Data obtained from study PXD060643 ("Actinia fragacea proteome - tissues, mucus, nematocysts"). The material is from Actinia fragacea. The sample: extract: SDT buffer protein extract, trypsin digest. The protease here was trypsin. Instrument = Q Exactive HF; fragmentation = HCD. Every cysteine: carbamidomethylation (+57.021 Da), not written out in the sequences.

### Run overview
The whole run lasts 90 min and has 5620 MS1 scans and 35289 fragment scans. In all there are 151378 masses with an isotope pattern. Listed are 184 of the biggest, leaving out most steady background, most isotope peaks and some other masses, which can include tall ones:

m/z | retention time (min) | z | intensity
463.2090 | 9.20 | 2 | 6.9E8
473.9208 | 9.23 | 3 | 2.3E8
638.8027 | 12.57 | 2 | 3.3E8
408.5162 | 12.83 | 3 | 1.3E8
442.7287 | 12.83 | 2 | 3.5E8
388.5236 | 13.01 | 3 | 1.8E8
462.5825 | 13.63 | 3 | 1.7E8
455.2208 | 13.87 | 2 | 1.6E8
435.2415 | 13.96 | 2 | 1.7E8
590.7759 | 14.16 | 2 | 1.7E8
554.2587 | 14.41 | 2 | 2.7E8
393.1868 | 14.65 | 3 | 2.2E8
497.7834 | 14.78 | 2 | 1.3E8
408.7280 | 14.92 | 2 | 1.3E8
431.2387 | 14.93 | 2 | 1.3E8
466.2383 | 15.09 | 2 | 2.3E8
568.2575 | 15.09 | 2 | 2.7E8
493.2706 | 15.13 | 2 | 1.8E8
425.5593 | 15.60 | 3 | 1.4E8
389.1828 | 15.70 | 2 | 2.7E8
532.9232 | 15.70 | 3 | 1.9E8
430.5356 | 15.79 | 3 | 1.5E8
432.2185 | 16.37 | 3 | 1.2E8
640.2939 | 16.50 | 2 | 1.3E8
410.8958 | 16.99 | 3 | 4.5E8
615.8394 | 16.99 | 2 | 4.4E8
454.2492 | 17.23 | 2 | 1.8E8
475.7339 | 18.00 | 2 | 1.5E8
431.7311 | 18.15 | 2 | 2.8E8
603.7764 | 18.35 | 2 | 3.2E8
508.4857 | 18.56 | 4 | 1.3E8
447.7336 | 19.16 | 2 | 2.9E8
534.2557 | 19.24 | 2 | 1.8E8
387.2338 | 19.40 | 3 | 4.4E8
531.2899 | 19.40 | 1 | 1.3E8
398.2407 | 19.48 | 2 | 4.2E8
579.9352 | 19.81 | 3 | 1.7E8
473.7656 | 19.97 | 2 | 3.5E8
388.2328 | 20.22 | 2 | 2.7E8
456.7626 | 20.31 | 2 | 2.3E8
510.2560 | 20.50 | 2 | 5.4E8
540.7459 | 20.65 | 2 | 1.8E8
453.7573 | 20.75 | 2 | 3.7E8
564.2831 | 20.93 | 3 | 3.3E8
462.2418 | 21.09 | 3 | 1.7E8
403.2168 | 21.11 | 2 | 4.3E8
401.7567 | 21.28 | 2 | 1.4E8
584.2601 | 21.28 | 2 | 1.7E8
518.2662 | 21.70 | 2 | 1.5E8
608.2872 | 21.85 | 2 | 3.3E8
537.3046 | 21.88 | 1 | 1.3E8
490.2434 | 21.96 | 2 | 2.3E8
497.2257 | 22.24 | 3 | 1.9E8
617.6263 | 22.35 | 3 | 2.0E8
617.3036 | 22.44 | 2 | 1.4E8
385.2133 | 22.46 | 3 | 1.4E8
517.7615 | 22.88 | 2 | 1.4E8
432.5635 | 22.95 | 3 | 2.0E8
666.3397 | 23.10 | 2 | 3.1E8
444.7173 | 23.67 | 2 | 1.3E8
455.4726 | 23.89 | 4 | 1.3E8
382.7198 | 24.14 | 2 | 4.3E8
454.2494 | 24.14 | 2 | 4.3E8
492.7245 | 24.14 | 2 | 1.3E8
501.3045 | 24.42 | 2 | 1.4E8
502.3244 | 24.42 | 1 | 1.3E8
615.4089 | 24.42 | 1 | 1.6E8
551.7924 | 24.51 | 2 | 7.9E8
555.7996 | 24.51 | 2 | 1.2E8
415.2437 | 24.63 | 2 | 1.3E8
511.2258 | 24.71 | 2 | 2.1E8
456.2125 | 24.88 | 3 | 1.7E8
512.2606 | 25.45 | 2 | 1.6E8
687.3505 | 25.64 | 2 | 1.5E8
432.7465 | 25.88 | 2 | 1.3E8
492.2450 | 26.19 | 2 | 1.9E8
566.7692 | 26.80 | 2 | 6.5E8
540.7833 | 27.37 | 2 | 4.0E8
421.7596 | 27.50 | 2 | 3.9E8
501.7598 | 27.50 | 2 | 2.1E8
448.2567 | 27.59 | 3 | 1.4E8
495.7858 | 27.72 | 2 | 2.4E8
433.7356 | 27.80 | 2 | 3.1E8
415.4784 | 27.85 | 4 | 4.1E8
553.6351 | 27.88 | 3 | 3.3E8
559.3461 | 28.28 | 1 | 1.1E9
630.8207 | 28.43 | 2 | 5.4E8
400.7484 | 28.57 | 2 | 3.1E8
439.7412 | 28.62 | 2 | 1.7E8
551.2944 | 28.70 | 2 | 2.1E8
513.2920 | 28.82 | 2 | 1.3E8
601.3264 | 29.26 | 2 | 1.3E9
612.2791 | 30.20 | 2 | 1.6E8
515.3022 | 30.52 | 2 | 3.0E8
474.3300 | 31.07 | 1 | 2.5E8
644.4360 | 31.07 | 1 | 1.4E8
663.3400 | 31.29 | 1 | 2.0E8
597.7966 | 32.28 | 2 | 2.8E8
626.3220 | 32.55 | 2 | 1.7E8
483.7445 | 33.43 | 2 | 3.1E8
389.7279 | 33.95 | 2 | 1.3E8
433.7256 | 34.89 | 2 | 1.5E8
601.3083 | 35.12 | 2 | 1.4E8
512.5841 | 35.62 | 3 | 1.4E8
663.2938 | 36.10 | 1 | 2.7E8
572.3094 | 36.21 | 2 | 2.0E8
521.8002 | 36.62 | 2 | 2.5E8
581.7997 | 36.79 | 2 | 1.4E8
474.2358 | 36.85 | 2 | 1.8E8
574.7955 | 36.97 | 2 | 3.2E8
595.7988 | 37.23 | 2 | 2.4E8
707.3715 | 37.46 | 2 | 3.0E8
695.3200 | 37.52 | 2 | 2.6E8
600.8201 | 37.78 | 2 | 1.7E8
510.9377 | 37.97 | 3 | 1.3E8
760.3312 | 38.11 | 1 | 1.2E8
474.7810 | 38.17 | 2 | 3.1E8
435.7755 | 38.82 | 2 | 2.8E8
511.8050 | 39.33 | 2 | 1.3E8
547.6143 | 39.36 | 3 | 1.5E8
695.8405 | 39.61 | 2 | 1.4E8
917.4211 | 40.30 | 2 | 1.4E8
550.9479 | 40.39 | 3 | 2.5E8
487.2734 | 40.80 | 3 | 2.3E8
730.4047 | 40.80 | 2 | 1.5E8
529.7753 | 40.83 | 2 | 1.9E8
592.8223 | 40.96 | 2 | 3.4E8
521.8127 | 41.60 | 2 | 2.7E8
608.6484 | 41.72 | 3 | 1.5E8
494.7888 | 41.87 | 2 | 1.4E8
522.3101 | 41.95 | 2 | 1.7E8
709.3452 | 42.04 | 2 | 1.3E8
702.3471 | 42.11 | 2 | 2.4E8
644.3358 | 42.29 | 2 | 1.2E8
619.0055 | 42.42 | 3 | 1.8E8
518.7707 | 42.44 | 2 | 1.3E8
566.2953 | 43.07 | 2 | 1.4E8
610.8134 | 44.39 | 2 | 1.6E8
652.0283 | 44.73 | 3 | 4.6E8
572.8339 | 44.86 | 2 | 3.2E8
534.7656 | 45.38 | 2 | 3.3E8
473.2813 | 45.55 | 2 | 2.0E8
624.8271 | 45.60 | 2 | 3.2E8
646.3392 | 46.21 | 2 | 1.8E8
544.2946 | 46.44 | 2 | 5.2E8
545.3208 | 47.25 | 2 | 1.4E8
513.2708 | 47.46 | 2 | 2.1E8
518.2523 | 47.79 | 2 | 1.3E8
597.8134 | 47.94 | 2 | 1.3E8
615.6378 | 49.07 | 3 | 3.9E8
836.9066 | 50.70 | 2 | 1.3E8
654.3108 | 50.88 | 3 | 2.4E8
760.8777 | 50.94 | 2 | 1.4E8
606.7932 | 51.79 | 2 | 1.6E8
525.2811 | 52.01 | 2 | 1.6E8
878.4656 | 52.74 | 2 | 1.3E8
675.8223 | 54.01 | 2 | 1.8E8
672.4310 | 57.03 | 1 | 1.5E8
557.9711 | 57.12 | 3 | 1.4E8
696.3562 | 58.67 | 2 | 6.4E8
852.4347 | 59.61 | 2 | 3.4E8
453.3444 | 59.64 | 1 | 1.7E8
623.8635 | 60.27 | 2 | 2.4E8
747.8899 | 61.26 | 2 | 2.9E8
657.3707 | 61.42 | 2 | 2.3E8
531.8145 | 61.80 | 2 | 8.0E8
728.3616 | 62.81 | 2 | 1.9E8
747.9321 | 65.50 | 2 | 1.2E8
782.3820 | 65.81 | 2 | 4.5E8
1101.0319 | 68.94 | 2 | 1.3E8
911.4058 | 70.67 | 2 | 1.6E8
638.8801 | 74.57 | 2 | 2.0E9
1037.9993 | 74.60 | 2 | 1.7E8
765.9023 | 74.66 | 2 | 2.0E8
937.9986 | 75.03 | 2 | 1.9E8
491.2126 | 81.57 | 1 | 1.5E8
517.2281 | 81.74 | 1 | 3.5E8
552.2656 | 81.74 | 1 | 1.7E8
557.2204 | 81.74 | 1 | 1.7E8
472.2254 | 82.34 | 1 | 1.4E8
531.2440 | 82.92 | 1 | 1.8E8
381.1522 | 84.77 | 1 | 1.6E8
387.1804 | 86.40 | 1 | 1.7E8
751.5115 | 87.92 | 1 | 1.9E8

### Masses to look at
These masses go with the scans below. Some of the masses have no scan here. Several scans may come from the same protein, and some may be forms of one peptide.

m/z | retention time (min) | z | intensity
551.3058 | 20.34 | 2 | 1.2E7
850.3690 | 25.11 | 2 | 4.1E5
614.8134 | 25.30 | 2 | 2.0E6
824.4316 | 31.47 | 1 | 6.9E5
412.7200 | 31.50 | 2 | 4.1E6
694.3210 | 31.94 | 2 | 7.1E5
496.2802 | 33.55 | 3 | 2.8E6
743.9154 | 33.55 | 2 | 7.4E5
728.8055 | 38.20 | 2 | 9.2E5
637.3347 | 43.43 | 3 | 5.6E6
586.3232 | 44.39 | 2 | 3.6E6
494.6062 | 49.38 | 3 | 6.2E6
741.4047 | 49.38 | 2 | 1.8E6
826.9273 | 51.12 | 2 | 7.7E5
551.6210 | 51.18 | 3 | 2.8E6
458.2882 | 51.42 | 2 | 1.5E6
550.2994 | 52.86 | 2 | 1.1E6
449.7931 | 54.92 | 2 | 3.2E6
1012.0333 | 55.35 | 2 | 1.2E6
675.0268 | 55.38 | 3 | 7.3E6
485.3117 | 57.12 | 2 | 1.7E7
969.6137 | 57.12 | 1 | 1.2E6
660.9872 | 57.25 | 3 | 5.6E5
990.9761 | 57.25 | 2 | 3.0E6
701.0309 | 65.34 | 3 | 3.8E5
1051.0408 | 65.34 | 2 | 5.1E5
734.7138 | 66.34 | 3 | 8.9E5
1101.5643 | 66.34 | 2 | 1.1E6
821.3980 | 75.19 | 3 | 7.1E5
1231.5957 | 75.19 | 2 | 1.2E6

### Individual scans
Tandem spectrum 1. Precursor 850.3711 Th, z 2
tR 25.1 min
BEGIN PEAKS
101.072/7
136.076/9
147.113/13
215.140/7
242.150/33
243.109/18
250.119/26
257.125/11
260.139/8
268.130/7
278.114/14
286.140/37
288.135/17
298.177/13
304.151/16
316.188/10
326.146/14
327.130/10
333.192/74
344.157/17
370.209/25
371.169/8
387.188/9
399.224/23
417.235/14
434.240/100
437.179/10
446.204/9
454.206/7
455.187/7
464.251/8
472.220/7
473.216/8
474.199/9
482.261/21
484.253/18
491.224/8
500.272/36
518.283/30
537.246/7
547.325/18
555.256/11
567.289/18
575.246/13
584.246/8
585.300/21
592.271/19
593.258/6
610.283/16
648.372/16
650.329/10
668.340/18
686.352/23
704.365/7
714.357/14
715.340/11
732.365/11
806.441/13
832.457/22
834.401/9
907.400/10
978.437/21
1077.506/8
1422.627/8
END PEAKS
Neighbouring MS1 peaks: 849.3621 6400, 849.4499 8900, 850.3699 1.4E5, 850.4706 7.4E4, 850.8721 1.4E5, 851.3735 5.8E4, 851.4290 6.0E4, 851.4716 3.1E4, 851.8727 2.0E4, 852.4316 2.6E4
Peptide: NYSEEVANSDDETVK (prob. 90%)
Peak assignments:
147.11	y1
907.40	y8
454.21	y8^2
978.44	y9
1077.51	y10
1422.63	y13
278.11	b2
250.12	a2
136.08	immonium Y

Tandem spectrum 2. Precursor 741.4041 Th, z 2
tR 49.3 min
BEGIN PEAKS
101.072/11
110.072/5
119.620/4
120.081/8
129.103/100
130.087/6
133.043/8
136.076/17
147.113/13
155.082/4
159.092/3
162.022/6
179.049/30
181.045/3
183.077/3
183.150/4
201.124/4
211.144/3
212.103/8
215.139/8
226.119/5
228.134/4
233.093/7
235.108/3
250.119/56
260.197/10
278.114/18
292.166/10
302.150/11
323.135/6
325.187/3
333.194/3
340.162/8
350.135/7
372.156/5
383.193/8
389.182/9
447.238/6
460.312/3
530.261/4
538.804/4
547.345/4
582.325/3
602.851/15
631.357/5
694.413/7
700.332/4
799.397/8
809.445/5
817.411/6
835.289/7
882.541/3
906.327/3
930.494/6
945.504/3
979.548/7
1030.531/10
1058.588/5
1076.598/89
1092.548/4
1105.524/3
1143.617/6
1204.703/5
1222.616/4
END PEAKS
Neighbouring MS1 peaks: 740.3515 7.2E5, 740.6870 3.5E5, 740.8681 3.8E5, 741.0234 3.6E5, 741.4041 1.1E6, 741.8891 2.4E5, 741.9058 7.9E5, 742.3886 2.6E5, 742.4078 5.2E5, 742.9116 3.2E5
Peptide: NYKPGLDFSTVLK (prob. 99%)
Peak assignments:
147.11	y1
260.20	y2
460.31	y4
547.35	y5
694.41	y6
809.45	y7
979.55	y9
1076.60	y10
538.80	y10^2
1204.70	y11
602.85	y11^2
278.11	b2
1222.62	b11
129.10	y1-H2O
130.09	y1-NH3
1058.59	y10-H2O
389.18	b3-NH3
1105.52	b10-H2O
250.12	a2
155.08	int PG
201.12	int TV
235.11	int FS
292.17	int YK
350.14	int DFS
383.19	int PGLD
530.26	int PGLDF
120.08	immonium F
136.08	immonium Y

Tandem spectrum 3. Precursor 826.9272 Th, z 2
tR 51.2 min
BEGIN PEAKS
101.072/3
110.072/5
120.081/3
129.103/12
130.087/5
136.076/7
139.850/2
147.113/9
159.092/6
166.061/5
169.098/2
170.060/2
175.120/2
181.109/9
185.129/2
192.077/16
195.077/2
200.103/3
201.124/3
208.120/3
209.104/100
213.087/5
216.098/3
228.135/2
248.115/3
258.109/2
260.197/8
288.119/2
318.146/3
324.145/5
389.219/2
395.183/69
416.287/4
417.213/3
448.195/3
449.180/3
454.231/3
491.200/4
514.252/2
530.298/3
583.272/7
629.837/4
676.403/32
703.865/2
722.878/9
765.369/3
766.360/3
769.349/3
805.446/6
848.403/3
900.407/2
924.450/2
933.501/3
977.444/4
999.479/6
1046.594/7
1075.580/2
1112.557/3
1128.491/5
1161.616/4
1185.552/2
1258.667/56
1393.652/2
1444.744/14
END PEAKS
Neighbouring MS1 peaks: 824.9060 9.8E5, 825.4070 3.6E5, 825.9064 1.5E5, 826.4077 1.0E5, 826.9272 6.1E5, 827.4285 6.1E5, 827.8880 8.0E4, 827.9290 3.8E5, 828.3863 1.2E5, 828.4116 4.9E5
Peptide: AHWPDLQEPYGVIK (prob. 99%)
Peak assignments:
147.11	y1
260.20	y2
416.29	y4
676.40	y6
805.45	y7
933.50	y8
1046.59	y9
1161.62	y10
1258.67	y11
629.84	y11^2
1444.74	y12
722.88	y12^2
209.10	b2
395.18	b3
848.40	b7
977.44	b8
1393.65	b12
129.10	y1-H2O
130.09	y1-NH3
181.11	a2
213.09	int PD
258.11	int QE
318.15	int PYG
324.15	int HW
417.21	int PYGV
454.23	int PDLQ
530.30	int PYGVI
583.27	int PDLQE
101.07	immonium Q
110.07	immonium H
136.08	immonium Y
159.09	immonium W

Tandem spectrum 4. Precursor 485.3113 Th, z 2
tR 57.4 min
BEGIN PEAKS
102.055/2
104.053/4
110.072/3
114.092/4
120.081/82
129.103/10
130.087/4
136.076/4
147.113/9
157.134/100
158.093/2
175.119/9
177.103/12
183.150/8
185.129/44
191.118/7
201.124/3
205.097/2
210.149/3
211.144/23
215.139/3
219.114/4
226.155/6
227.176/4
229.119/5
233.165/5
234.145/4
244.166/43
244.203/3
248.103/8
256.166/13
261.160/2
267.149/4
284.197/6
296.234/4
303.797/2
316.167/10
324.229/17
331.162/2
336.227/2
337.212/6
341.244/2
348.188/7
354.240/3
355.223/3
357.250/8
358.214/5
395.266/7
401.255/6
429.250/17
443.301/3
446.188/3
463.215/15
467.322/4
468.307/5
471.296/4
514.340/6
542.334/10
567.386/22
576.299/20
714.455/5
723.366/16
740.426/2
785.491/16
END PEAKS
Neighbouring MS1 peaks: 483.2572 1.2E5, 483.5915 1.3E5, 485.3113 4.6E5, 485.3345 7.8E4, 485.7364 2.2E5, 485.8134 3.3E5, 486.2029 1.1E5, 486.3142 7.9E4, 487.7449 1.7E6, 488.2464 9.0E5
Peptide: AIAFPIIPK (prob. 99%)
Peak assignments:
147.11	y1
244.17	y2
357.25	y3
567.39	y5
284.20	y5^2
714.46	y6
785.49	y7
185.13	b2
256.17	b3
129.10	y1-H2O
130.09	y1-NH3
226.16	y2-H2O
157.13	a2
183.15	int PI-CO
191.12	int AF-CO
211.14	int PI
219.11	int AF
227.18	int II
316.17	int AFP
324.23	int PII
358.21	int FPI
429.25	int IAFP
471.30	int FPII
120.08	immonium F

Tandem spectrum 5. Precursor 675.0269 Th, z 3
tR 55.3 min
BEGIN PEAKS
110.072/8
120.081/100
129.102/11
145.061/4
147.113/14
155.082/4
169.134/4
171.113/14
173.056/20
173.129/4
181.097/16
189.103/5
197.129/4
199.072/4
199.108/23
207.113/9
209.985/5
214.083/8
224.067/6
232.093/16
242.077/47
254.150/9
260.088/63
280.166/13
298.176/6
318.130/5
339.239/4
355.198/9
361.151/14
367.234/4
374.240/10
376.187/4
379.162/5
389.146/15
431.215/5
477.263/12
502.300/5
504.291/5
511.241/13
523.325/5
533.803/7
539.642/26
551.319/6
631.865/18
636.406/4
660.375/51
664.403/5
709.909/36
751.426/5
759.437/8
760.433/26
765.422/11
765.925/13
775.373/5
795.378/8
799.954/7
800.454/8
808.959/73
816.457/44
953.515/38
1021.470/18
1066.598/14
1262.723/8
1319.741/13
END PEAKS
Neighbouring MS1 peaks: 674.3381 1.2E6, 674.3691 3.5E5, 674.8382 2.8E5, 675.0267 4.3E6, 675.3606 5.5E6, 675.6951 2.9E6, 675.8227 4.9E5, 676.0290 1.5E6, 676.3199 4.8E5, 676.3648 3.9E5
Peptide: DGSFPTVGPVLHGGSLQGGLK (prob. 99%)
Peak assignments:
147.11	y1
374.24	y4
502.30	y5
759.44	y8
816.46	y9
953.52	y10
477.26	y10^2
1066.60	y11
533.80	y11^2
1262.72	y13
631.87	y13^2
1319.74	y14
660.38	y14^2
709.91	y15^2
760.43	y16^2
808.96	y17^2
173.06	b2
260.09	b3
129.10	y1-H2O
751.43	y16-H2O^2
799.95	y17-H2O^2
800.45	y17-NH3^2
242.08	b3-H2O
389.15	b4-H2O
145.06	a2
232.09	a3
155.08	int GP
169.13	int PV-CO
171.11	int GL
181.10	int PT-H2O
197.13	int PV
199.11	int PT
254.15	int VGP
280.17	int PTV-H2O
298.18	int PTV
355.20	int PTVG
367.23	int GPVL
504.29	int PVLHG
551.32	int PTVGPV
110.07	immonium H
120.08	immonium F

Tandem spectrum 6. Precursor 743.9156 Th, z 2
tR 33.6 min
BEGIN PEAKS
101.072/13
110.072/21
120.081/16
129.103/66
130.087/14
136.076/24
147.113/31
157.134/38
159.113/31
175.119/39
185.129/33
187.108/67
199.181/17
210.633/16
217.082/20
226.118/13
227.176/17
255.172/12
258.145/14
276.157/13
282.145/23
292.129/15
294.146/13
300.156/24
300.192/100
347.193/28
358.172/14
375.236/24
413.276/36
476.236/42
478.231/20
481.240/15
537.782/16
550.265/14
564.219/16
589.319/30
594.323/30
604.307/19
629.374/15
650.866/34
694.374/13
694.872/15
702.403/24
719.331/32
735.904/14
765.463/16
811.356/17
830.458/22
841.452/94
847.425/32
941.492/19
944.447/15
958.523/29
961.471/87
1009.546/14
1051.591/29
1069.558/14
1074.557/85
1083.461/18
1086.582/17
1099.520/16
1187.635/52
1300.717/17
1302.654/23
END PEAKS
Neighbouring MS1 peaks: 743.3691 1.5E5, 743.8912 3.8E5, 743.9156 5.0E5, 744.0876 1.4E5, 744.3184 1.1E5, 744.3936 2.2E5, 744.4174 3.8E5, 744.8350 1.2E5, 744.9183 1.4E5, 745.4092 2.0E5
Peptide: SVLLLNKDNDISR (prob. 99%)
Peak assignments:
175.12	y1
375.24	y3
604.31	y5
719.33	y6
847.43	y7
961.47	y8
481.24	y8^2
1074.56	y9
537.78	y9^2
1187.64	y10
594.32	y10^2
1300.72	y11
650.87	y11^2
187.11	b2
300.19	b3
413.28	b4
944.45	y8-NH3
159.11	a2
199.18	int LL-CO
227.18	int LL
358.17	int NKD
Probably co-isolated: LADTQQQLIEAEK, 2+, precursor 743.89. Ions: y1 147.11, b2 185.13, y2 276.16, b3 300.16, y3 347.19, y4 476.24, y5 589.32, y6 702.40, y7 830.46, y8 958.52, y9 1086.58, y11 1302.65

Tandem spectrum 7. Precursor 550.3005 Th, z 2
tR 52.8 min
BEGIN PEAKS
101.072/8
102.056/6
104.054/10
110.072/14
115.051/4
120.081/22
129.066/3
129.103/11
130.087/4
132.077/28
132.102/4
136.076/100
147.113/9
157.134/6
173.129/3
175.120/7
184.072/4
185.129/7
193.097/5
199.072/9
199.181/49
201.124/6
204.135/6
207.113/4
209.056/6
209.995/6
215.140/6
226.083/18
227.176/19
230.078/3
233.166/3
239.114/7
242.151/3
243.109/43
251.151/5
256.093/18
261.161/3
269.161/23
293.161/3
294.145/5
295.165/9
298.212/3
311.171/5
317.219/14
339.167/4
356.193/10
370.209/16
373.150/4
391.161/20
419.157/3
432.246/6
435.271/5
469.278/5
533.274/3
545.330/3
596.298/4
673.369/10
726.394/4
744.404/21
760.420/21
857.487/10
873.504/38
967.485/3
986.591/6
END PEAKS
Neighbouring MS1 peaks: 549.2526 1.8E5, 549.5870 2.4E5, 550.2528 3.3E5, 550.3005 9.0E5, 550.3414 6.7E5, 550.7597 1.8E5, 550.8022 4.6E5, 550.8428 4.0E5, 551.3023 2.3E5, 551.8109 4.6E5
Peptide: NQIAGFVTHL (prob. 99%)
Peak assignments:
132.10	y1
269.16	y2
370.21	y3
469.28	y4
673.37	y6
744.40	y7
857.49	y8
243.11	b2
356.19	b3
251.15	y2-H2O
726.39	y7-H2O
226.08	b2-NH3
339.17	b3-NH3
242.15	int IAG
101.07	immonium Q
110.07	immonium H
120.08	immonium F

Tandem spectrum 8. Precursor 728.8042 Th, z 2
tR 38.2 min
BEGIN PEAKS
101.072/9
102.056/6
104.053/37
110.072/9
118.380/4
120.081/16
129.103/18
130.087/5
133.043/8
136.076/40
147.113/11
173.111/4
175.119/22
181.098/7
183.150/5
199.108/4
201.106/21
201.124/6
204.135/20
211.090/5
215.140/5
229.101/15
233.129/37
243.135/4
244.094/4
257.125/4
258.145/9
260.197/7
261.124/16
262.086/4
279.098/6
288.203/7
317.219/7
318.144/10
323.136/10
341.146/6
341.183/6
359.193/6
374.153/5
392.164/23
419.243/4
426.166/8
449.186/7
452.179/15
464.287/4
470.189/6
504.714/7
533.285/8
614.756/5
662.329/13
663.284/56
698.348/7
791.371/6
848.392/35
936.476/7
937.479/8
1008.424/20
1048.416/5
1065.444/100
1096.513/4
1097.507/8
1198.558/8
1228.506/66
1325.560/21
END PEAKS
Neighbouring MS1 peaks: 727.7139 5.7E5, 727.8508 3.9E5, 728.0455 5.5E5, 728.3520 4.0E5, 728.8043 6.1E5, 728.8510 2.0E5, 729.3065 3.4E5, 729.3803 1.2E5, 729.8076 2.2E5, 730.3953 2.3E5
Peptide: MPYGCGEQ(+0.98)NMLR (prob. 85%); else MPYGCGEQN(+0.98)MLR (prob. 10%)
Peak assignments (top candidate):
175.12	y1
288.20	y2
419.24	y3
533.29	y4
662.33	y5
791.37	y6
848.39	y7
1008.42	y8
504.71	y8^2
1065.44	y9
1228.51	y10
614.76	y10^2
1325.56	y11
663.28	y11^2
229.10	b2
392.16	b3
449.19	b4
1048.42	y9-NH3
211.09	b2-H2O
374.15	b3-H2O
201.11	a2
233.13	int PY-CO
244.09	int Q(+0.98)N
261.12	int PY
318.14	int PYG
102.06	immonium E
104.05	immonium M
133.04	immonium C(cam)
136.08	immonium Y

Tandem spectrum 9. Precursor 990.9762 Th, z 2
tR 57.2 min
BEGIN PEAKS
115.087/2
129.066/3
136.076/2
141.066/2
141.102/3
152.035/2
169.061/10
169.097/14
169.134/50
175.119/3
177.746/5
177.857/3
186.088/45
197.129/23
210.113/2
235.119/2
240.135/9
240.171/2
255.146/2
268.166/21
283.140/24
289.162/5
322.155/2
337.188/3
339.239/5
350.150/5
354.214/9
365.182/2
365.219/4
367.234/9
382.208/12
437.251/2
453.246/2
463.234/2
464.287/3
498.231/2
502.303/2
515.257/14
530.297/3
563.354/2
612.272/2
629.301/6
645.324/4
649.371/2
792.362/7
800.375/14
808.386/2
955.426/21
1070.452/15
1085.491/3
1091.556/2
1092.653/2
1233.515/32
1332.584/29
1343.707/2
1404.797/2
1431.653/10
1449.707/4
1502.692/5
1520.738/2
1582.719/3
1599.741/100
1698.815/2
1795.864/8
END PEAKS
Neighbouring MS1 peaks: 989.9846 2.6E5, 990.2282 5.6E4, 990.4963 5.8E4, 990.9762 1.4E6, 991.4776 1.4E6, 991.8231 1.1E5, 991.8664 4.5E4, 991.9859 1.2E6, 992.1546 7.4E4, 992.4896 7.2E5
Peptide: GQPVPAVVYDYYNPENR (prob. 99%)
Peak assignments:
175.12	y1
289.16	y2
515.26	y4
629.30	y5
792.36	y6
955.43	y7
1070.45	y8
1233.52	y9
1332.58	y10
1431.65	y11
1502.69	y12
1599.74	y13
800.38	y13^2
1698.82	y14
1795.86	y15
186.09	b2
283.14	b3
382.21	b4
649.37	b7
498.23	y4-NH3
612.27	y5-NH3
1582.72	y13-NH3
169.06	b2-NH3
365.18	b4-NH3
255.15	a3
354.21	a4
141.10	int PA-CO
169.10	int PA
169.13	int PV-CO
197.13	int PV
268.17	int VPA
365.22	int PVPA
367.23	int VPAV
464.29	int PVPAV
530.30	int PAVVY
563.35	int PVPAVV
645.32	int PAVVYD
136.08	immonium Y

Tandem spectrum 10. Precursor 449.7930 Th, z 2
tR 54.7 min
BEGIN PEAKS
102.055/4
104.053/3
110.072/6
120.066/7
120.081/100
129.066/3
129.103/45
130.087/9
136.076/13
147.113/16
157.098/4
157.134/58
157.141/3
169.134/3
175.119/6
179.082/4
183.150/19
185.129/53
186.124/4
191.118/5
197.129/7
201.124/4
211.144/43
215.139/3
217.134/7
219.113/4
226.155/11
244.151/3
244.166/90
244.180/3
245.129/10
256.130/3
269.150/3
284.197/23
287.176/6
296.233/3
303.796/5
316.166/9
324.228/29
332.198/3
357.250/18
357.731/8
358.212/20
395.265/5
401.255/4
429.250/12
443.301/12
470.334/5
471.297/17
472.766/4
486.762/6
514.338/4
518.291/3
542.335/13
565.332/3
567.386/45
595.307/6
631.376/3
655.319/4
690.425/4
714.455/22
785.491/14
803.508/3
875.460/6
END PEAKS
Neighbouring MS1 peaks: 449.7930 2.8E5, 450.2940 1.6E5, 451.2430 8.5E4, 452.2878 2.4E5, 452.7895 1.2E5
Compared with scan 4, the neutral mass is about 71.04 Da lighter. Shared peaks include that scan's y1, y2, y3, y5, y5^2, y6 and y7. Moved by the same mass: scan 4's b3 to 185.13 (b2 here).
Peptide: IAFPIIPK (prob. 99%)
Peak assignments:
147.11	y1
244.17	y2
357.25	y3
470.33	y4
567.39	y5
284.20	y5^2
714.46	y6
357.73	y6^2
785.49	y7
185.13	b2
332.20	b3
429.25	b4
542.34	b5
129.10	y1-H2O
130.09	y1-NH3
226.16	y2-H2O
157.13	a2
401.26	a4
514.34	a5
183.15	int PI-CO
191.12	int AF-CO
211.14	int PI
217.13	int FP-CO
219.11	int AF
245.13	int FP
316.17	int AFP
324.23	int PII
358.21	int FPI
471.30	int FPII
120.08	immonium F

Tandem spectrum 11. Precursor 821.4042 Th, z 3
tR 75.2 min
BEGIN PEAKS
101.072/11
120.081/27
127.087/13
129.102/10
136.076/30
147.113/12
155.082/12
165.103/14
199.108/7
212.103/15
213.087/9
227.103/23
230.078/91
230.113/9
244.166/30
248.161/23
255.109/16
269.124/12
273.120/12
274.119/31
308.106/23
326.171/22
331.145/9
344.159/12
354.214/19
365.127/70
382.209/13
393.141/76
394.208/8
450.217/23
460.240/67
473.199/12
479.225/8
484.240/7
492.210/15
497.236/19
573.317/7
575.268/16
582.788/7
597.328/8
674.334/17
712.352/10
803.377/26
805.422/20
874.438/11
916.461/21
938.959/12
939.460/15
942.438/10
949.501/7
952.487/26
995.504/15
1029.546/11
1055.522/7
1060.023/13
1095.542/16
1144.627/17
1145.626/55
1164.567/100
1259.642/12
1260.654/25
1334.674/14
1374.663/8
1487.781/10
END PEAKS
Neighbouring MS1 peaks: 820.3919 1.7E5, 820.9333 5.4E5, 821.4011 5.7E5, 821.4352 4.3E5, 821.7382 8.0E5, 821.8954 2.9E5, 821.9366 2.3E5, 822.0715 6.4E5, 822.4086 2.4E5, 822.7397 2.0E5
Peptide: DNYVPEVSALDTELIEVDPDTK (prob. 99%)
Peak assignments:
147.11	y1
248.16	y2
460.24	y4
575.27	y5
674.33	y6
803.38	y7
916.46	y8
1029.55	y9
1259.64	y11
1374.66	y12
230.08	b2
393.14	b3
492.21	b4
129.10	y1-H2O
450.22	y8-NH3^2
326.17	int VPE
484.24	int PEVSA
597.33	int PEVSAL
136.08	immonium Y

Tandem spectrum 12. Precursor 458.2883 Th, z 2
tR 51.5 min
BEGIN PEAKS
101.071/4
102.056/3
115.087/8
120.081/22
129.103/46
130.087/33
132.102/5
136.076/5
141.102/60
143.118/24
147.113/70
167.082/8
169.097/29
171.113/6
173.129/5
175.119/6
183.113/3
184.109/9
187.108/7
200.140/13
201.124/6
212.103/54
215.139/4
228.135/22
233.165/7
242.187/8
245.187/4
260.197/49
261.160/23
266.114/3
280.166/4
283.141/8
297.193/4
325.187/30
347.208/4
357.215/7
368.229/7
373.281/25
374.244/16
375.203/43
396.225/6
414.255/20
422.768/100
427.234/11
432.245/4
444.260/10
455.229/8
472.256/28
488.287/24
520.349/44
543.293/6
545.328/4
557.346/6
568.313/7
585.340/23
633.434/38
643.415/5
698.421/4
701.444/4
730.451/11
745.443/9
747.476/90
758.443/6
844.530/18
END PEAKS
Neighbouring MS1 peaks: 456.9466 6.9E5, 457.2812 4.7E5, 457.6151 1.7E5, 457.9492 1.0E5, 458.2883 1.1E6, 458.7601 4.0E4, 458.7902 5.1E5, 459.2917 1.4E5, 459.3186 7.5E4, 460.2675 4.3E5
Peptide: APNIFILK (prob. 99%)
Peak assignments:
147.11	y1
260.20	y2
373.28	y3
520.35	y4
633.43	y5
747.48	y6
374.24	y6^2
844.53	y7
422.77	y7^2
169.10	b2
283.14	b3
396.23	b4
543.29	b5
129.10	y1-H2O
130.09	y1-NH3
242.19	y2-H2O
730.45	y6-NH3
414.26	y7-NH3^2
266.11	b3-NH3
141.10	a2
368.23	a4
184.11	int PN-CO
200.14	int NI-CO
212.10	int PN
228.14	int NI
233.17	int IF-CO
261.16	int IF
325.19	int PNI
375.20	int NIF
472.26	int PNIF
488.29	int NIFI
585.34	int PNIFI
698.42	int PNIFIL
120.08	immonium F

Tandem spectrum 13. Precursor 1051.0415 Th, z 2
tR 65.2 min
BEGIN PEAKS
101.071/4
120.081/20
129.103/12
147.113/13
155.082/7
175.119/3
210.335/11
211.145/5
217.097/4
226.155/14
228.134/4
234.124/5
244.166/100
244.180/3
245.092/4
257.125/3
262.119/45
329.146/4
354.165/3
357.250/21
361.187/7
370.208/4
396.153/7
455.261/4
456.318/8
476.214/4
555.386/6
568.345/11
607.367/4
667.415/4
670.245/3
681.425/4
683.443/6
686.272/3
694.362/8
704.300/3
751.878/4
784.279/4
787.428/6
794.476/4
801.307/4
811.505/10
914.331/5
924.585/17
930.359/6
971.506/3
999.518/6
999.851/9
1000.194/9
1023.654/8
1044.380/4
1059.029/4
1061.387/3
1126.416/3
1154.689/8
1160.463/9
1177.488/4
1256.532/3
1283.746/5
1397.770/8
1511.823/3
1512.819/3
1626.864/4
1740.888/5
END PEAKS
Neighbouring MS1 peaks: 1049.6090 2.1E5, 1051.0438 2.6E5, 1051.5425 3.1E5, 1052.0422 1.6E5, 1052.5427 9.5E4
Peptide: FNVDNNNEMVLQQVVIPK (prob. 99%)
Peak assignments:
147.11	y1
244.17	y2
357.25	y3
456.32	y4
555.39	y5
683.44	y6
811.51	y7
924.59	y8
1023.65	y9
1154.69	y10
1283.75	y11
1397.77	y12
1511.82	y13
1740.89	y15
262.12	b2
361.19	b3
476.21	b4
704.30	b6
1177.49	b10
129.10	y1-H2O
226.16	y2-H2O
794.48	y7-NH3
245.09	b2-NH3
801.31	b7-NH3
930.36	b8-NH3
1061.39	b9-NH3
1160.46	b10-NH3
234.12	a2
211.15	int IP
228.13	int QV
257.13	int QQ
329.15	int NVD
370.21	int LQQ
455.26	int QQVV
101.07	immonium Q
120.08	immonium F
1512.82	y13+i

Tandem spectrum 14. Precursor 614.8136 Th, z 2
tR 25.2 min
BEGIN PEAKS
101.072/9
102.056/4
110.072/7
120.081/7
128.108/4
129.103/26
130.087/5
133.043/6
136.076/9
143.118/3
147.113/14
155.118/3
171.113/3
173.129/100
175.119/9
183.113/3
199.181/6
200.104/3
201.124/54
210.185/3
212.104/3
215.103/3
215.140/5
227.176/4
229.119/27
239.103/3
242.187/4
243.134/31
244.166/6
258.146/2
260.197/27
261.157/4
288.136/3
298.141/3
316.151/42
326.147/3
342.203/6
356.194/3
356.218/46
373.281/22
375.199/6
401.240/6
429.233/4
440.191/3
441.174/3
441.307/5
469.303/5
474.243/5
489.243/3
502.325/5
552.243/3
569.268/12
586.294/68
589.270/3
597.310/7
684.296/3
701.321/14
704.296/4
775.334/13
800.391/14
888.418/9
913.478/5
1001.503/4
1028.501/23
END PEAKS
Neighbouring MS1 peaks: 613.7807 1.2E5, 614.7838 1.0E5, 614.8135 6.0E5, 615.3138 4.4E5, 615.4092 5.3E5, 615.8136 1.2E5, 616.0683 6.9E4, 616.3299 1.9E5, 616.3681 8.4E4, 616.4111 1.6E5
Peptide: TVDIVDPNNNK (prob. 99%)
Peak assignments:
147.11	y1
261.16	y2
375.20	y3
489.24	y4
586.29	y5
701.32	y6
800.39	y7
913.48	y8
1028.50	y9
201.12	b2
316.15	b3
429.23	b4
129.10	y1-H2O
130.09	y1-NH3
569.27	y5-NH3
684.30	y6-NH3
183.11	b2-H2O
298.14	b3-H2O
173.13	a2
401.24	a4
212.10	int PN
215.10	int VD
229.12	int DI
326.15	int PNN
440.19	int PNNN
441.17	int DPNN

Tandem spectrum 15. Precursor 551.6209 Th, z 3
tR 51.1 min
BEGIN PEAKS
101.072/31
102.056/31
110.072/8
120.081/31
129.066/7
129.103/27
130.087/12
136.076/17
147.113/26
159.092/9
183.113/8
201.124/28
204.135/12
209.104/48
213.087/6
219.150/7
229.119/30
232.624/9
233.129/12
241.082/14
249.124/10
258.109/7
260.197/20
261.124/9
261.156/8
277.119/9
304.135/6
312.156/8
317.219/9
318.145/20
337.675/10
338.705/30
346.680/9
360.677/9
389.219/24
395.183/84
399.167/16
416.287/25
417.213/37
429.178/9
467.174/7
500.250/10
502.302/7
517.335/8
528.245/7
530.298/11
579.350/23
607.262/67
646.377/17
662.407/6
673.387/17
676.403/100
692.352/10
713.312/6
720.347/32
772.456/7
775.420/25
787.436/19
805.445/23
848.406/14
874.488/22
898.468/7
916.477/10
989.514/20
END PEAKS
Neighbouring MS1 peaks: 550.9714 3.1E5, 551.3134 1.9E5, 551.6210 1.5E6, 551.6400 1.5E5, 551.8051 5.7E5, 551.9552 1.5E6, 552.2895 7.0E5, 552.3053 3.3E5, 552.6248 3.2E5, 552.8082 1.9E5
The same neutral mass as scan 3, at another charge and at about the same time. Recurring here: scan 3's b2, b3, b7, y1, y2, y4, y6 and y7.
Peptide: AHWPDLQEPYGVIK (prob. 99%)
Peak assignments:
147.11	y1
260.20	y2
416.29	y4
579.35	y5
676.40	y6
338.71	y6^2
805.45	y7
209.10	b2
395.18	b3
607.26	b5
304.14	b5^2
720.35	b6
360.68	b6^2
848.41	b7
129.10	y1-H2O
130.09	y1-NH3
787.44	y7-H2O
916.48	y8-NH3
692.35	a6
201.12	int DL-CO
213.09	int PD
229.12	int DL
233.13	int PY-CO
258.11	int QE
261.12	int PY
318.15	int PYG
399.17	int WPD
417.21	int PYGV
530.30	int PYGVI
101.07	immonium Q
102.06	immonium E
110.07	immonium H
136.08	immonium Y
159.09	immonium W

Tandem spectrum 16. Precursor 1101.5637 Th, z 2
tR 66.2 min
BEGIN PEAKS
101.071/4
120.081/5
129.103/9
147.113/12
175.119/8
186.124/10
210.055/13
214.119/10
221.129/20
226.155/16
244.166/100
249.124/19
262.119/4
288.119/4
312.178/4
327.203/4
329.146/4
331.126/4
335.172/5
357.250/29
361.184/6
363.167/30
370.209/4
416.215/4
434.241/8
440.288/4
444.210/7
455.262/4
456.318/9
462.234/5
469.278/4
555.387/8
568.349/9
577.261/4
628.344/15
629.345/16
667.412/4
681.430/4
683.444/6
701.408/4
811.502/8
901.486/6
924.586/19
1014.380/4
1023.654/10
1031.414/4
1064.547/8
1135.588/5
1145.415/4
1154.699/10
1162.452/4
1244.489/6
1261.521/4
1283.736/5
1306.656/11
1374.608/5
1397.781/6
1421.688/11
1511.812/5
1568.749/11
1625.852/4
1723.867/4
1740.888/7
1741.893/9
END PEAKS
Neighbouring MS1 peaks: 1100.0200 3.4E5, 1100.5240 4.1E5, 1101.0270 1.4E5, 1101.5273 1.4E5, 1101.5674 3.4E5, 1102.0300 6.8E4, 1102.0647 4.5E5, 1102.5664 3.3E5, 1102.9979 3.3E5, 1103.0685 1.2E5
Compared with scan 13, this peptide measures about 101.04 Da heavier. Shared peaks include that scan's y7, y8, y9, y10, y11, y12, y13 and y15. Shifted by that mass: scan 13's b2 to 363.17 (b3 here), b3 to 462.23 (b4 here), b4 to 577.26 (b5 here).
Peptide: TFNVDNNNEMVLQQVVIPK (prob. 99%)
Peak assignments:
147.11	y1
244.17	y2
357.25	y3
456.32	y4
555.39	y5
683.44	y6
811.50	y7
924.59	y8
1023.65	y9
1154.70	y10
1283.74	y11
1397.78	y12
1511.81	y13
1625.85	y14
1740.89	y15
249.12	b2
363.17	b3
462.23	b4
577.26	b5
129.10	y1-H2O
226.16	y2-H2O
1723.87	y15-NH3
1031.41	b9-NH3
1162.45	b10-NH3
1261.52	b11-NH3
1374.61	b12-NH3
221.13	a2
335.17	a3
434.24	a4
186.12	int NV-CO
214.12	int NV
262.12	int FN
327.20	int QVV
329.15	int NVD
361.18	int FNV
370.21	int LQQ
440.29	int QVVI
455.26	int QQVV
469.28	int VLQQ
101.07	immonium Q
120.08	immonium F
1741.89	y15+i

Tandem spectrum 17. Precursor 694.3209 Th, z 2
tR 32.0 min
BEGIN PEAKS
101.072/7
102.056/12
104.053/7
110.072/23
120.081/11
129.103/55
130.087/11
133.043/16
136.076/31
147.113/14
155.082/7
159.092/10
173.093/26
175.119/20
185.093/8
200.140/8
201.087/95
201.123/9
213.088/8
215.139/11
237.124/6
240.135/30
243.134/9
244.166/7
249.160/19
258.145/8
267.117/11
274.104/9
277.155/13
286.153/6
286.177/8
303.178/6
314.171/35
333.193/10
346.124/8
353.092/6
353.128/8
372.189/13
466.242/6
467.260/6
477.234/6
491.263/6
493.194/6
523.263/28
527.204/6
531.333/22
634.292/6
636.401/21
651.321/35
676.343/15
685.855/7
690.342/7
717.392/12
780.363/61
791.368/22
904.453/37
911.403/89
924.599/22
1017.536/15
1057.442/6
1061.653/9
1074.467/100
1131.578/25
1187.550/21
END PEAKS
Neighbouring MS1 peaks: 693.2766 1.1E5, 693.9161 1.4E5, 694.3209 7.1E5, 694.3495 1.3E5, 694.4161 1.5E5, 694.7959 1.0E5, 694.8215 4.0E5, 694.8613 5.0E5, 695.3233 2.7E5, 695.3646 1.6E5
Peptide: AEIFM(+15.99)EQGYQR (prob. 99%)
Peak assignments:
175.12	y1
303.18	y2
466.24	y3
523.26	y4
651.32	y5
780.36	y6
1074.47	y8
1187.55	y9
201.09	b2
314.17	b3
286.15	y2-NH3
634.29	y5-NH3
1057.44	y8-NH3
173.09	a2
286.18	a3
215.14	int EI-CO
243.13	int EI
101.07	immonium Q
102.06	immonium E
104.05	immonium M
120.08	immonium F
136.08	immonium Y
Probably co-isolated: EKNILDGQSAWK, 2+, precursor 694.86. Ions: y1 147.11, b2 258.15, y2 333.19, b3 372.19, y4 491.26, y6 676.34, y7 791.37, y8 904.45, y9 1017.54, y10 1131.58

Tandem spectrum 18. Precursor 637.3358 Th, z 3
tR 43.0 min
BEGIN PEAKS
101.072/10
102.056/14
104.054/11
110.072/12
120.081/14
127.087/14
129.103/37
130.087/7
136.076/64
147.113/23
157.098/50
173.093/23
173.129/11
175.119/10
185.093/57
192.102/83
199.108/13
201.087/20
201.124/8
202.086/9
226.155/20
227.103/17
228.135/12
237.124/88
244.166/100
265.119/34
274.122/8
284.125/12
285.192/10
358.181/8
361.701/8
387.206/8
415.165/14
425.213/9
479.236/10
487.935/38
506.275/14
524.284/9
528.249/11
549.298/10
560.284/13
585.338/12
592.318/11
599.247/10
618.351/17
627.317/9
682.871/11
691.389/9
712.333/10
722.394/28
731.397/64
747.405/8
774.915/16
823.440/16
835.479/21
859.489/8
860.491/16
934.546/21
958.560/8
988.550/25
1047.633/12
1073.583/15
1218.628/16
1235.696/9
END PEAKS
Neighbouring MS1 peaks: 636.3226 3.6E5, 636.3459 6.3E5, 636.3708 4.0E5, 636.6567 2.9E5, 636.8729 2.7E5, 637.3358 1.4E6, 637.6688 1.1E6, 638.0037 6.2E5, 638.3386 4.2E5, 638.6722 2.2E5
Peptide: YTPSPEGMIVIHNQVPK (prob. 99%)
Peak assignments:
147.11	y1
244.17	y2
585.34	y5
722.39	y6
361.70	y6^2
835.48	y7
934.55	y8
1047.63	y9
1235.70	y11
618.35	y11^2
682.87	y12^2
731.40	y13^2
774.92	y14^2
823.44	y15^2
549.30	y15^3
265.12	b2
129.10	y1-H2O
130.09	y1-NH3
226.16	y2-H2O
528.25	b5-H2O
237.12	a2
157.10	int PS-CO
185.09	int PS
199.11	int TP
227.10	int PE
228.14	int QV
284.13	int PEG
415.17	int PEGM
479.24	int HNQV
599.25	int PSPEGM
627.32	int PEGMIV
101.07	immonium Q
102.06	immonium E
104.05	immonium M
110.07	immonium H
136.08	immonium Y

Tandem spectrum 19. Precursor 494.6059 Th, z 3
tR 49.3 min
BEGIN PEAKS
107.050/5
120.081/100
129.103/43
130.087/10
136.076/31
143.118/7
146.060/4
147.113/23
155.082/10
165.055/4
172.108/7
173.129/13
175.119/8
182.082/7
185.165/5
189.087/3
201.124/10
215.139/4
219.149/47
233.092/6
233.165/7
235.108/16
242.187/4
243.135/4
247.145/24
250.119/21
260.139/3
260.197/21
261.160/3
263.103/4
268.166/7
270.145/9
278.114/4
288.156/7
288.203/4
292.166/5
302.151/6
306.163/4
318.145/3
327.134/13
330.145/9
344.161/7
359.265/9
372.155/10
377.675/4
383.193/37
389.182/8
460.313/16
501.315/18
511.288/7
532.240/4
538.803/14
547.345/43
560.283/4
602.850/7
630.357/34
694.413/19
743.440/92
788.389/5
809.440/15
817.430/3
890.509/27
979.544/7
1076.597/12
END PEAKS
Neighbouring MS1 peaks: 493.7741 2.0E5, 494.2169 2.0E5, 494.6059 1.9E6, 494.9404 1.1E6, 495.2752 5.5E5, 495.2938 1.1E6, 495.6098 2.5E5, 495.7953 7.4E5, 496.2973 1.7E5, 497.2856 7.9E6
The same neutral mass as scan 2, at another charge and at about the same time. Shared peaks include scan 2's y4, y5, y6, y7, y9, y10, y10^2 and y11^2.
Peptide: NYKPGLDFSTVLK (prob. 99%)
Peak assignments:
147.11	y1
260.20	y2
359.27	y3
460.31	y4
547.35	y5
694.41	y6
809.44	y7
979.54	y9
1076.60	y10
538.80	y10^2
602.85	y11^2
278.11	b2
560.28	b5
788.39	b7
129.10	y1-H2O
130.09	y1-NH3
242.19	y2-H2O
389.18	b3-NH3
250.12	a2
268.17	int PGL
270.15	int STV-H2O
288.16	int STV
383.19	int PGLD
120.08	immonium F
136.08	immonium Y

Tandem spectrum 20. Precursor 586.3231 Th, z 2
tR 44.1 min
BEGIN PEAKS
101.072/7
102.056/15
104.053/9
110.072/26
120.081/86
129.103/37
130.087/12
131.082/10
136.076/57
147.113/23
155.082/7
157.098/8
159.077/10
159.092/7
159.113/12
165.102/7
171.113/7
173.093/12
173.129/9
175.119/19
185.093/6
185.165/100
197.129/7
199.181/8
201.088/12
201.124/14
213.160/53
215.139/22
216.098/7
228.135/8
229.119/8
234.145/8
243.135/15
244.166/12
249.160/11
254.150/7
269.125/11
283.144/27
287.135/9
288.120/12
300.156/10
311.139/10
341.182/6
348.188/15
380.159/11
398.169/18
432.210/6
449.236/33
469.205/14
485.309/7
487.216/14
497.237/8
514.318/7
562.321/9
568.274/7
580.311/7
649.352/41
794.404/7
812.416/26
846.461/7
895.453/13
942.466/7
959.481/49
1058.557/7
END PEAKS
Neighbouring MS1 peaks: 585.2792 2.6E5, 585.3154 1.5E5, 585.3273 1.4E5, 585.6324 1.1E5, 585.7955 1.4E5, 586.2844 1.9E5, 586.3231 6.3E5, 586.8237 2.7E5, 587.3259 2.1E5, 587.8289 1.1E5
Peptide: IVFYSITNSK (prob. 99%)
Peak assignments:
147.11	y1
234.15	y2
348.19	y3
449.24	y4
562.32	y5
649.35	y6
812.42	y7
959.48	y8
1058.56	y9
213.16	b2
129.10	y1-H2O
130.09	y1-NH3
432.21	y4-NH3
794.40	y7-H2O
942.47	y8-NH3
185.17	a2
173.13	int SI-CO
197.13	int IT-H2O
201.12	int SI
215.14	int IT
216.10	int TN
283.14	int FY-CO
311.14	int FY
380.16	int FYS-H2O
398.17	int FYS
497.24	int VFYS
120.08	immonium F
136.08	immonium Y

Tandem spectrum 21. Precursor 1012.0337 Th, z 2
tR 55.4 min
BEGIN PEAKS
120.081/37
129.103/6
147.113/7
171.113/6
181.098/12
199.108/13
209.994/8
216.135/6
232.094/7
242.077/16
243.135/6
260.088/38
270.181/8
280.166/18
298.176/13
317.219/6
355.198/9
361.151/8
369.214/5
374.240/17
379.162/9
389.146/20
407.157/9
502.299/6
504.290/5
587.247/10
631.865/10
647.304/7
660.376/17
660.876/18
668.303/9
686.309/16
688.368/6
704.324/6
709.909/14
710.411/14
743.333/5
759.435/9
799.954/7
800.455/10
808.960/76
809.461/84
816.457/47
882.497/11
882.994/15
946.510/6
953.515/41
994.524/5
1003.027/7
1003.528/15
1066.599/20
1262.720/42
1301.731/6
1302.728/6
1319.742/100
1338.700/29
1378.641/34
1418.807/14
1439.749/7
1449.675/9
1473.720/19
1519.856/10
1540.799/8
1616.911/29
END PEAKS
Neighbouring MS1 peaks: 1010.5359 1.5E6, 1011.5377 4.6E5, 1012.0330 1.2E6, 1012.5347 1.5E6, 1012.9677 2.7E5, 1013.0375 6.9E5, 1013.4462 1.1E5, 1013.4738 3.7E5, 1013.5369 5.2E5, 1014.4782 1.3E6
Same neutral mass as scan 5, at another charge and at about the same time. The peaks in common include that scan's y10, y11, y13, y13^2, y14, y14^2, y15^2 and y17^2.
Peptide: DGSFPTVGPVLHGGSLQGGLK (prob. 99%)
Peak assignments:
147.11	y1
317.22	y3
374.24	y4
502.30	y5
759.44	y8
816.46	y9
953.52	y10
1066.60	y11
1262.72	y13
631.87	y13^2
1319.74	y14
660.38	y14^2
1418.81	y15
709.91	y15^2
1519.86	y16
1616.91	y17
808.96	y17^2
882.50	y18^2
260.09	b3
407.16	b4
704.32	b7
129.10	y1-H2O
1301.73	y14-H2O
1302.73	y14-NH3
799.95	y17-H2O^2
800.46	y17-NH3^2
242.08	b3-H2O
389.15	b4-H2O
587.25	b6-H2O
686.31	b7-H2O
743.33	b8-H2O
232.09	a3
379.16	a4
1003.03	precursor-H2O^2
1003.53	precursor-NH3^2
171.11	int GL
181.10	int PT-H2O
199.11	int PT
280.17	int PTV-H2O
298.18	int PTV
355.20	int PTVG
504.29	int PVLHG
120.08	immonium F
660.88	y14^2+i
710.41	y15^2+i
809.46	y17^2+i
882.99	y18^2+i

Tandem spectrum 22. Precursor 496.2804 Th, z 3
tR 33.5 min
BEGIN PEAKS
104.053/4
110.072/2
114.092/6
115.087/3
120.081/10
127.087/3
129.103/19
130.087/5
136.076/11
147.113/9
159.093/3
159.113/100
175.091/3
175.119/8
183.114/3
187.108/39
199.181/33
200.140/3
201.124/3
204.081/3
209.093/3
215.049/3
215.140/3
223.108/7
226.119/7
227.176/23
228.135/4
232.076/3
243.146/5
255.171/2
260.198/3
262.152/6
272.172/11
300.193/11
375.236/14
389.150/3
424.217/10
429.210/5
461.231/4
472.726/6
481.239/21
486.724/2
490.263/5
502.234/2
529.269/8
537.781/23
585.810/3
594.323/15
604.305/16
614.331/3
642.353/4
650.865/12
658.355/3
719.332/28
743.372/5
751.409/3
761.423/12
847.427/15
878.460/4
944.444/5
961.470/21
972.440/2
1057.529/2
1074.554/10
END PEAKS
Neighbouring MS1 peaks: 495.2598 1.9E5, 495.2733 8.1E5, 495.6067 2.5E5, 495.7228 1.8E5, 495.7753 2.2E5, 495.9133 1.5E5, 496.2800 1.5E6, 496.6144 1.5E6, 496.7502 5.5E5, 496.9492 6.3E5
Same neutral mass as scan 6, in a different charge state and at about the same time. Shared peaks include that scan's y6, y7, y8, y8^2, y9, y9^2, y10^2 and y11^2.
Peptide: SVLLLNKDNDISR (prob. 99%)
Peak assignments:
175.12	y1
262.15	y2
375.24	y3
490.26	y4
604.31	y5
719.33	y6
847.43	y7
424.22	y7^2
961.47	y8
481.24	y8^2
1074.55	y9
537.78	y9^2
594.32	y10^2
650.87	y11^2
187.11	b2
300.19	b3
944.44	y8-NH3
472.73	y8-NH3^2
1057.53	y9-NH3
529.27	y9-NH3^2
585.81	y10-NH3^2
642.35	y11-NH3^2
159.11	a2
183.11	int IS-H2O
199.18	int LL-CO
200.14	int LN-CO
201.12	int IS
227.18	int LL
228.14	int LN
243.15	int NK

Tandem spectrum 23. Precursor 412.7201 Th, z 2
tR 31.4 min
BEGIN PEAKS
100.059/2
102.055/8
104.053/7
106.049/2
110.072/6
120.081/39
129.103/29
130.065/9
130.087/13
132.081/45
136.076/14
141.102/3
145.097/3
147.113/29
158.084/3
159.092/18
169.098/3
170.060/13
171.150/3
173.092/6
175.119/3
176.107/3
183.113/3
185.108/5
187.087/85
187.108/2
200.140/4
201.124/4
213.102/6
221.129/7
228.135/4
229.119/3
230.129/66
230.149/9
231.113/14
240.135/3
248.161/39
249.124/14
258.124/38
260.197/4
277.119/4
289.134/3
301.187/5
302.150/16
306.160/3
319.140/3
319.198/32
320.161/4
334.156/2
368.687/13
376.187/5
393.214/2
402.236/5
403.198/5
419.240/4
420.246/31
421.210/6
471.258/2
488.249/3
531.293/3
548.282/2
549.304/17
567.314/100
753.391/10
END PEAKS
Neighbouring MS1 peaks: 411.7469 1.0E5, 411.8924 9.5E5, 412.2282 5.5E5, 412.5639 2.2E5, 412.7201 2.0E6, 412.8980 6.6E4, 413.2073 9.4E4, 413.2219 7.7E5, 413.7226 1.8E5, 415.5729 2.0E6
Peptide: AWFTATK (prob. 99%)
Peak assignments:
147.11	y1
248.16	y2
319.20	y3
420.25	y4
567.31	y5
753.39	y6
258.12	b2
129.10	y1-H2O
130.09	y1-NH3
230.15	y2-H2O
301.19	y3-H2O
402.24	y4-H2O
549.30	y5-H2O
368.69	y6-NH3^2
230.13	a2
145.10	int TA-CO
173.09	int TA
221.13	int FT-CO
231.11	int FT-H2O
249.12	int FT
302.15	int FTA-H2O
306.16	int WF-CO
320.16	int FTA
334.16	int WF
421.21	int FTAT
120.08	immonium F
159.09	immonium W

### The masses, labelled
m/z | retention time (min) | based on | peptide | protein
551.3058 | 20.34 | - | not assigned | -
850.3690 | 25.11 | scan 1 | NYSEEVANSDDETVK | Proteasome subunit alpha type (A0A6P8HEY4)
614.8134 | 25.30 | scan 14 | TVDIVDPNNNK | CD109 antigen (A0A6P8I7L3)
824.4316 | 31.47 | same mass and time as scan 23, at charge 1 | AWFTATK | CD109 antigen (A0A6P8I7L3)
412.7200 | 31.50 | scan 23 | AWFTATK | CD109 antigen (A0A6P8I7L3)
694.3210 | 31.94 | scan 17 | AEIFM(+15.99)EQGYQR | CD109 antigen (A0A6P8I7L3)
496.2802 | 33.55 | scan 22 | SVLLLNKDNDISR | CD109 antigen (A0A6P8I7L3)
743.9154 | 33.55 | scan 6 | SVLLLNKDNDISR | CD109 antigen (A0A6P8I7L3)
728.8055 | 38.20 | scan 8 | MPYGCGEQ(+0.98)NMLR (site uncertain) | CD109 antigen (A0A6P8I7L3)
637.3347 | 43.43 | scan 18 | YTPSPEGMIVIHNQVPK | CD109 antigen (A0A6P8I7L3)
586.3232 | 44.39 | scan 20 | IVFYSITNSK | CD109 antigen (A0A6P8I7L3)
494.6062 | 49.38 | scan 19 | NYKPGLDFSTVLK | CD109 antigen (A0A6P8I7L3)
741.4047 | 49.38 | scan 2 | NYKPGLDFSTVLK | CD109 antigen (A0A6P8I7L3)
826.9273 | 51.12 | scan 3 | AHWPDLQEPYGVIK | CD109 antigen (A0A6P8I7L3)
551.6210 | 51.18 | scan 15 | AHWPDLQEPYGVIK | CD109 antigen (A0A6P8I7L3)
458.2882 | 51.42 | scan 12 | APNIFILK | CD109 antigen (A0A6P8I7L3)
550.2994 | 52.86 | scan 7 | NQIAGFVTHL | Small ribosomal subunit protein eS17 (A0A6P8IRT2)
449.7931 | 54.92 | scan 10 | IAFPIIPK | CD109 antigen (A0A6P8I7L3)
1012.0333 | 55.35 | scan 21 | DGSFPTVGPVLHGGSLQGGLK | CD109 antigen (A0A6P8I7L3)
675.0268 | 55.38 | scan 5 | DGSFPTVGPVLHGGSLQGGLK | CD109 antigen (A0A6P8I7L3)
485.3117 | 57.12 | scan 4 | AIAFPIIPK | CD109 antigen (A0A6P8I7L3)
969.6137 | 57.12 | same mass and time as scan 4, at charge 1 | AIAFPIIPK | CD109 antigen (A0A6P8I7L3)
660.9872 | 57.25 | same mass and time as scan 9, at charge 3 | GQPVPAVVYDYYNPENR | CD109 antigen (A0A6P8I7L3)
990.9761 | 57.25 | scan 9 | GQPVPAVVYDYYNPENR | CD109 antigen (A0A6P8I7L3)
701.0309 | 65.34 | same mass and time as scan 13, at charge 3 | FNVDNNNEMVLQQVVIPK | CD109 antigen (A0A6P8I7L3)
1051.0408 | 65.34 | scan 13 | FNVDNNNEMVLQQVVIPK | CD109 antigen (A0A6P8I7L3)
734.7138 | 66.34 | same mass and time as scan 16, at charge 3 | TFNVDNNNEMVLQQVVIPK | CD109 antigen (A0A6P8I7L3)
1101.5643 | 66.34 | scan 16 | TFNVDNNNEMVLQQVVIPK | CD109 antigen (A0A6P8I7L3)
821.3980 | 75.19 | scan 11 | DNYVPEVSALDTELIEVDPDTK | Small ribosomal subunit protein eS17 (A0A6P8IRT2)
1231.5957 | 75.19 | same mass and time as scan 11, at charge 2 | DNYVPEVSALDTELIEVDPDTK | Small ribosomal subunit protein eS17 (A0A6P8IRT2)

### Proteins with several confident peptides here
- Scans 2, 3, 4, 5, 6, 8, 9, 10, 12, 13, 14, 15, 16, 17, 18, 19, 20, 21, 22 and 23: 16 peptides of CD109 antigen (LOC116299474, A0A6P8I7L3, Actinia tenebrosa). These scans cover residues 161-171, 173-186, 355-367, 403-419, 440-446, 524-533, 587-599, 844-852, 942-953, 955-962, 978-988, 1049-1069, 1256-1274 and 1406-1422 of its 1492 residues.
- Scans 7 and 11: 2 peptides of Small ribosomal subunit protein eS17 (LOC116303643, A0A6P8IRT2, Actinia tenebrosa). These scans cover residues 48-57 and 82-103 of its 134 residues.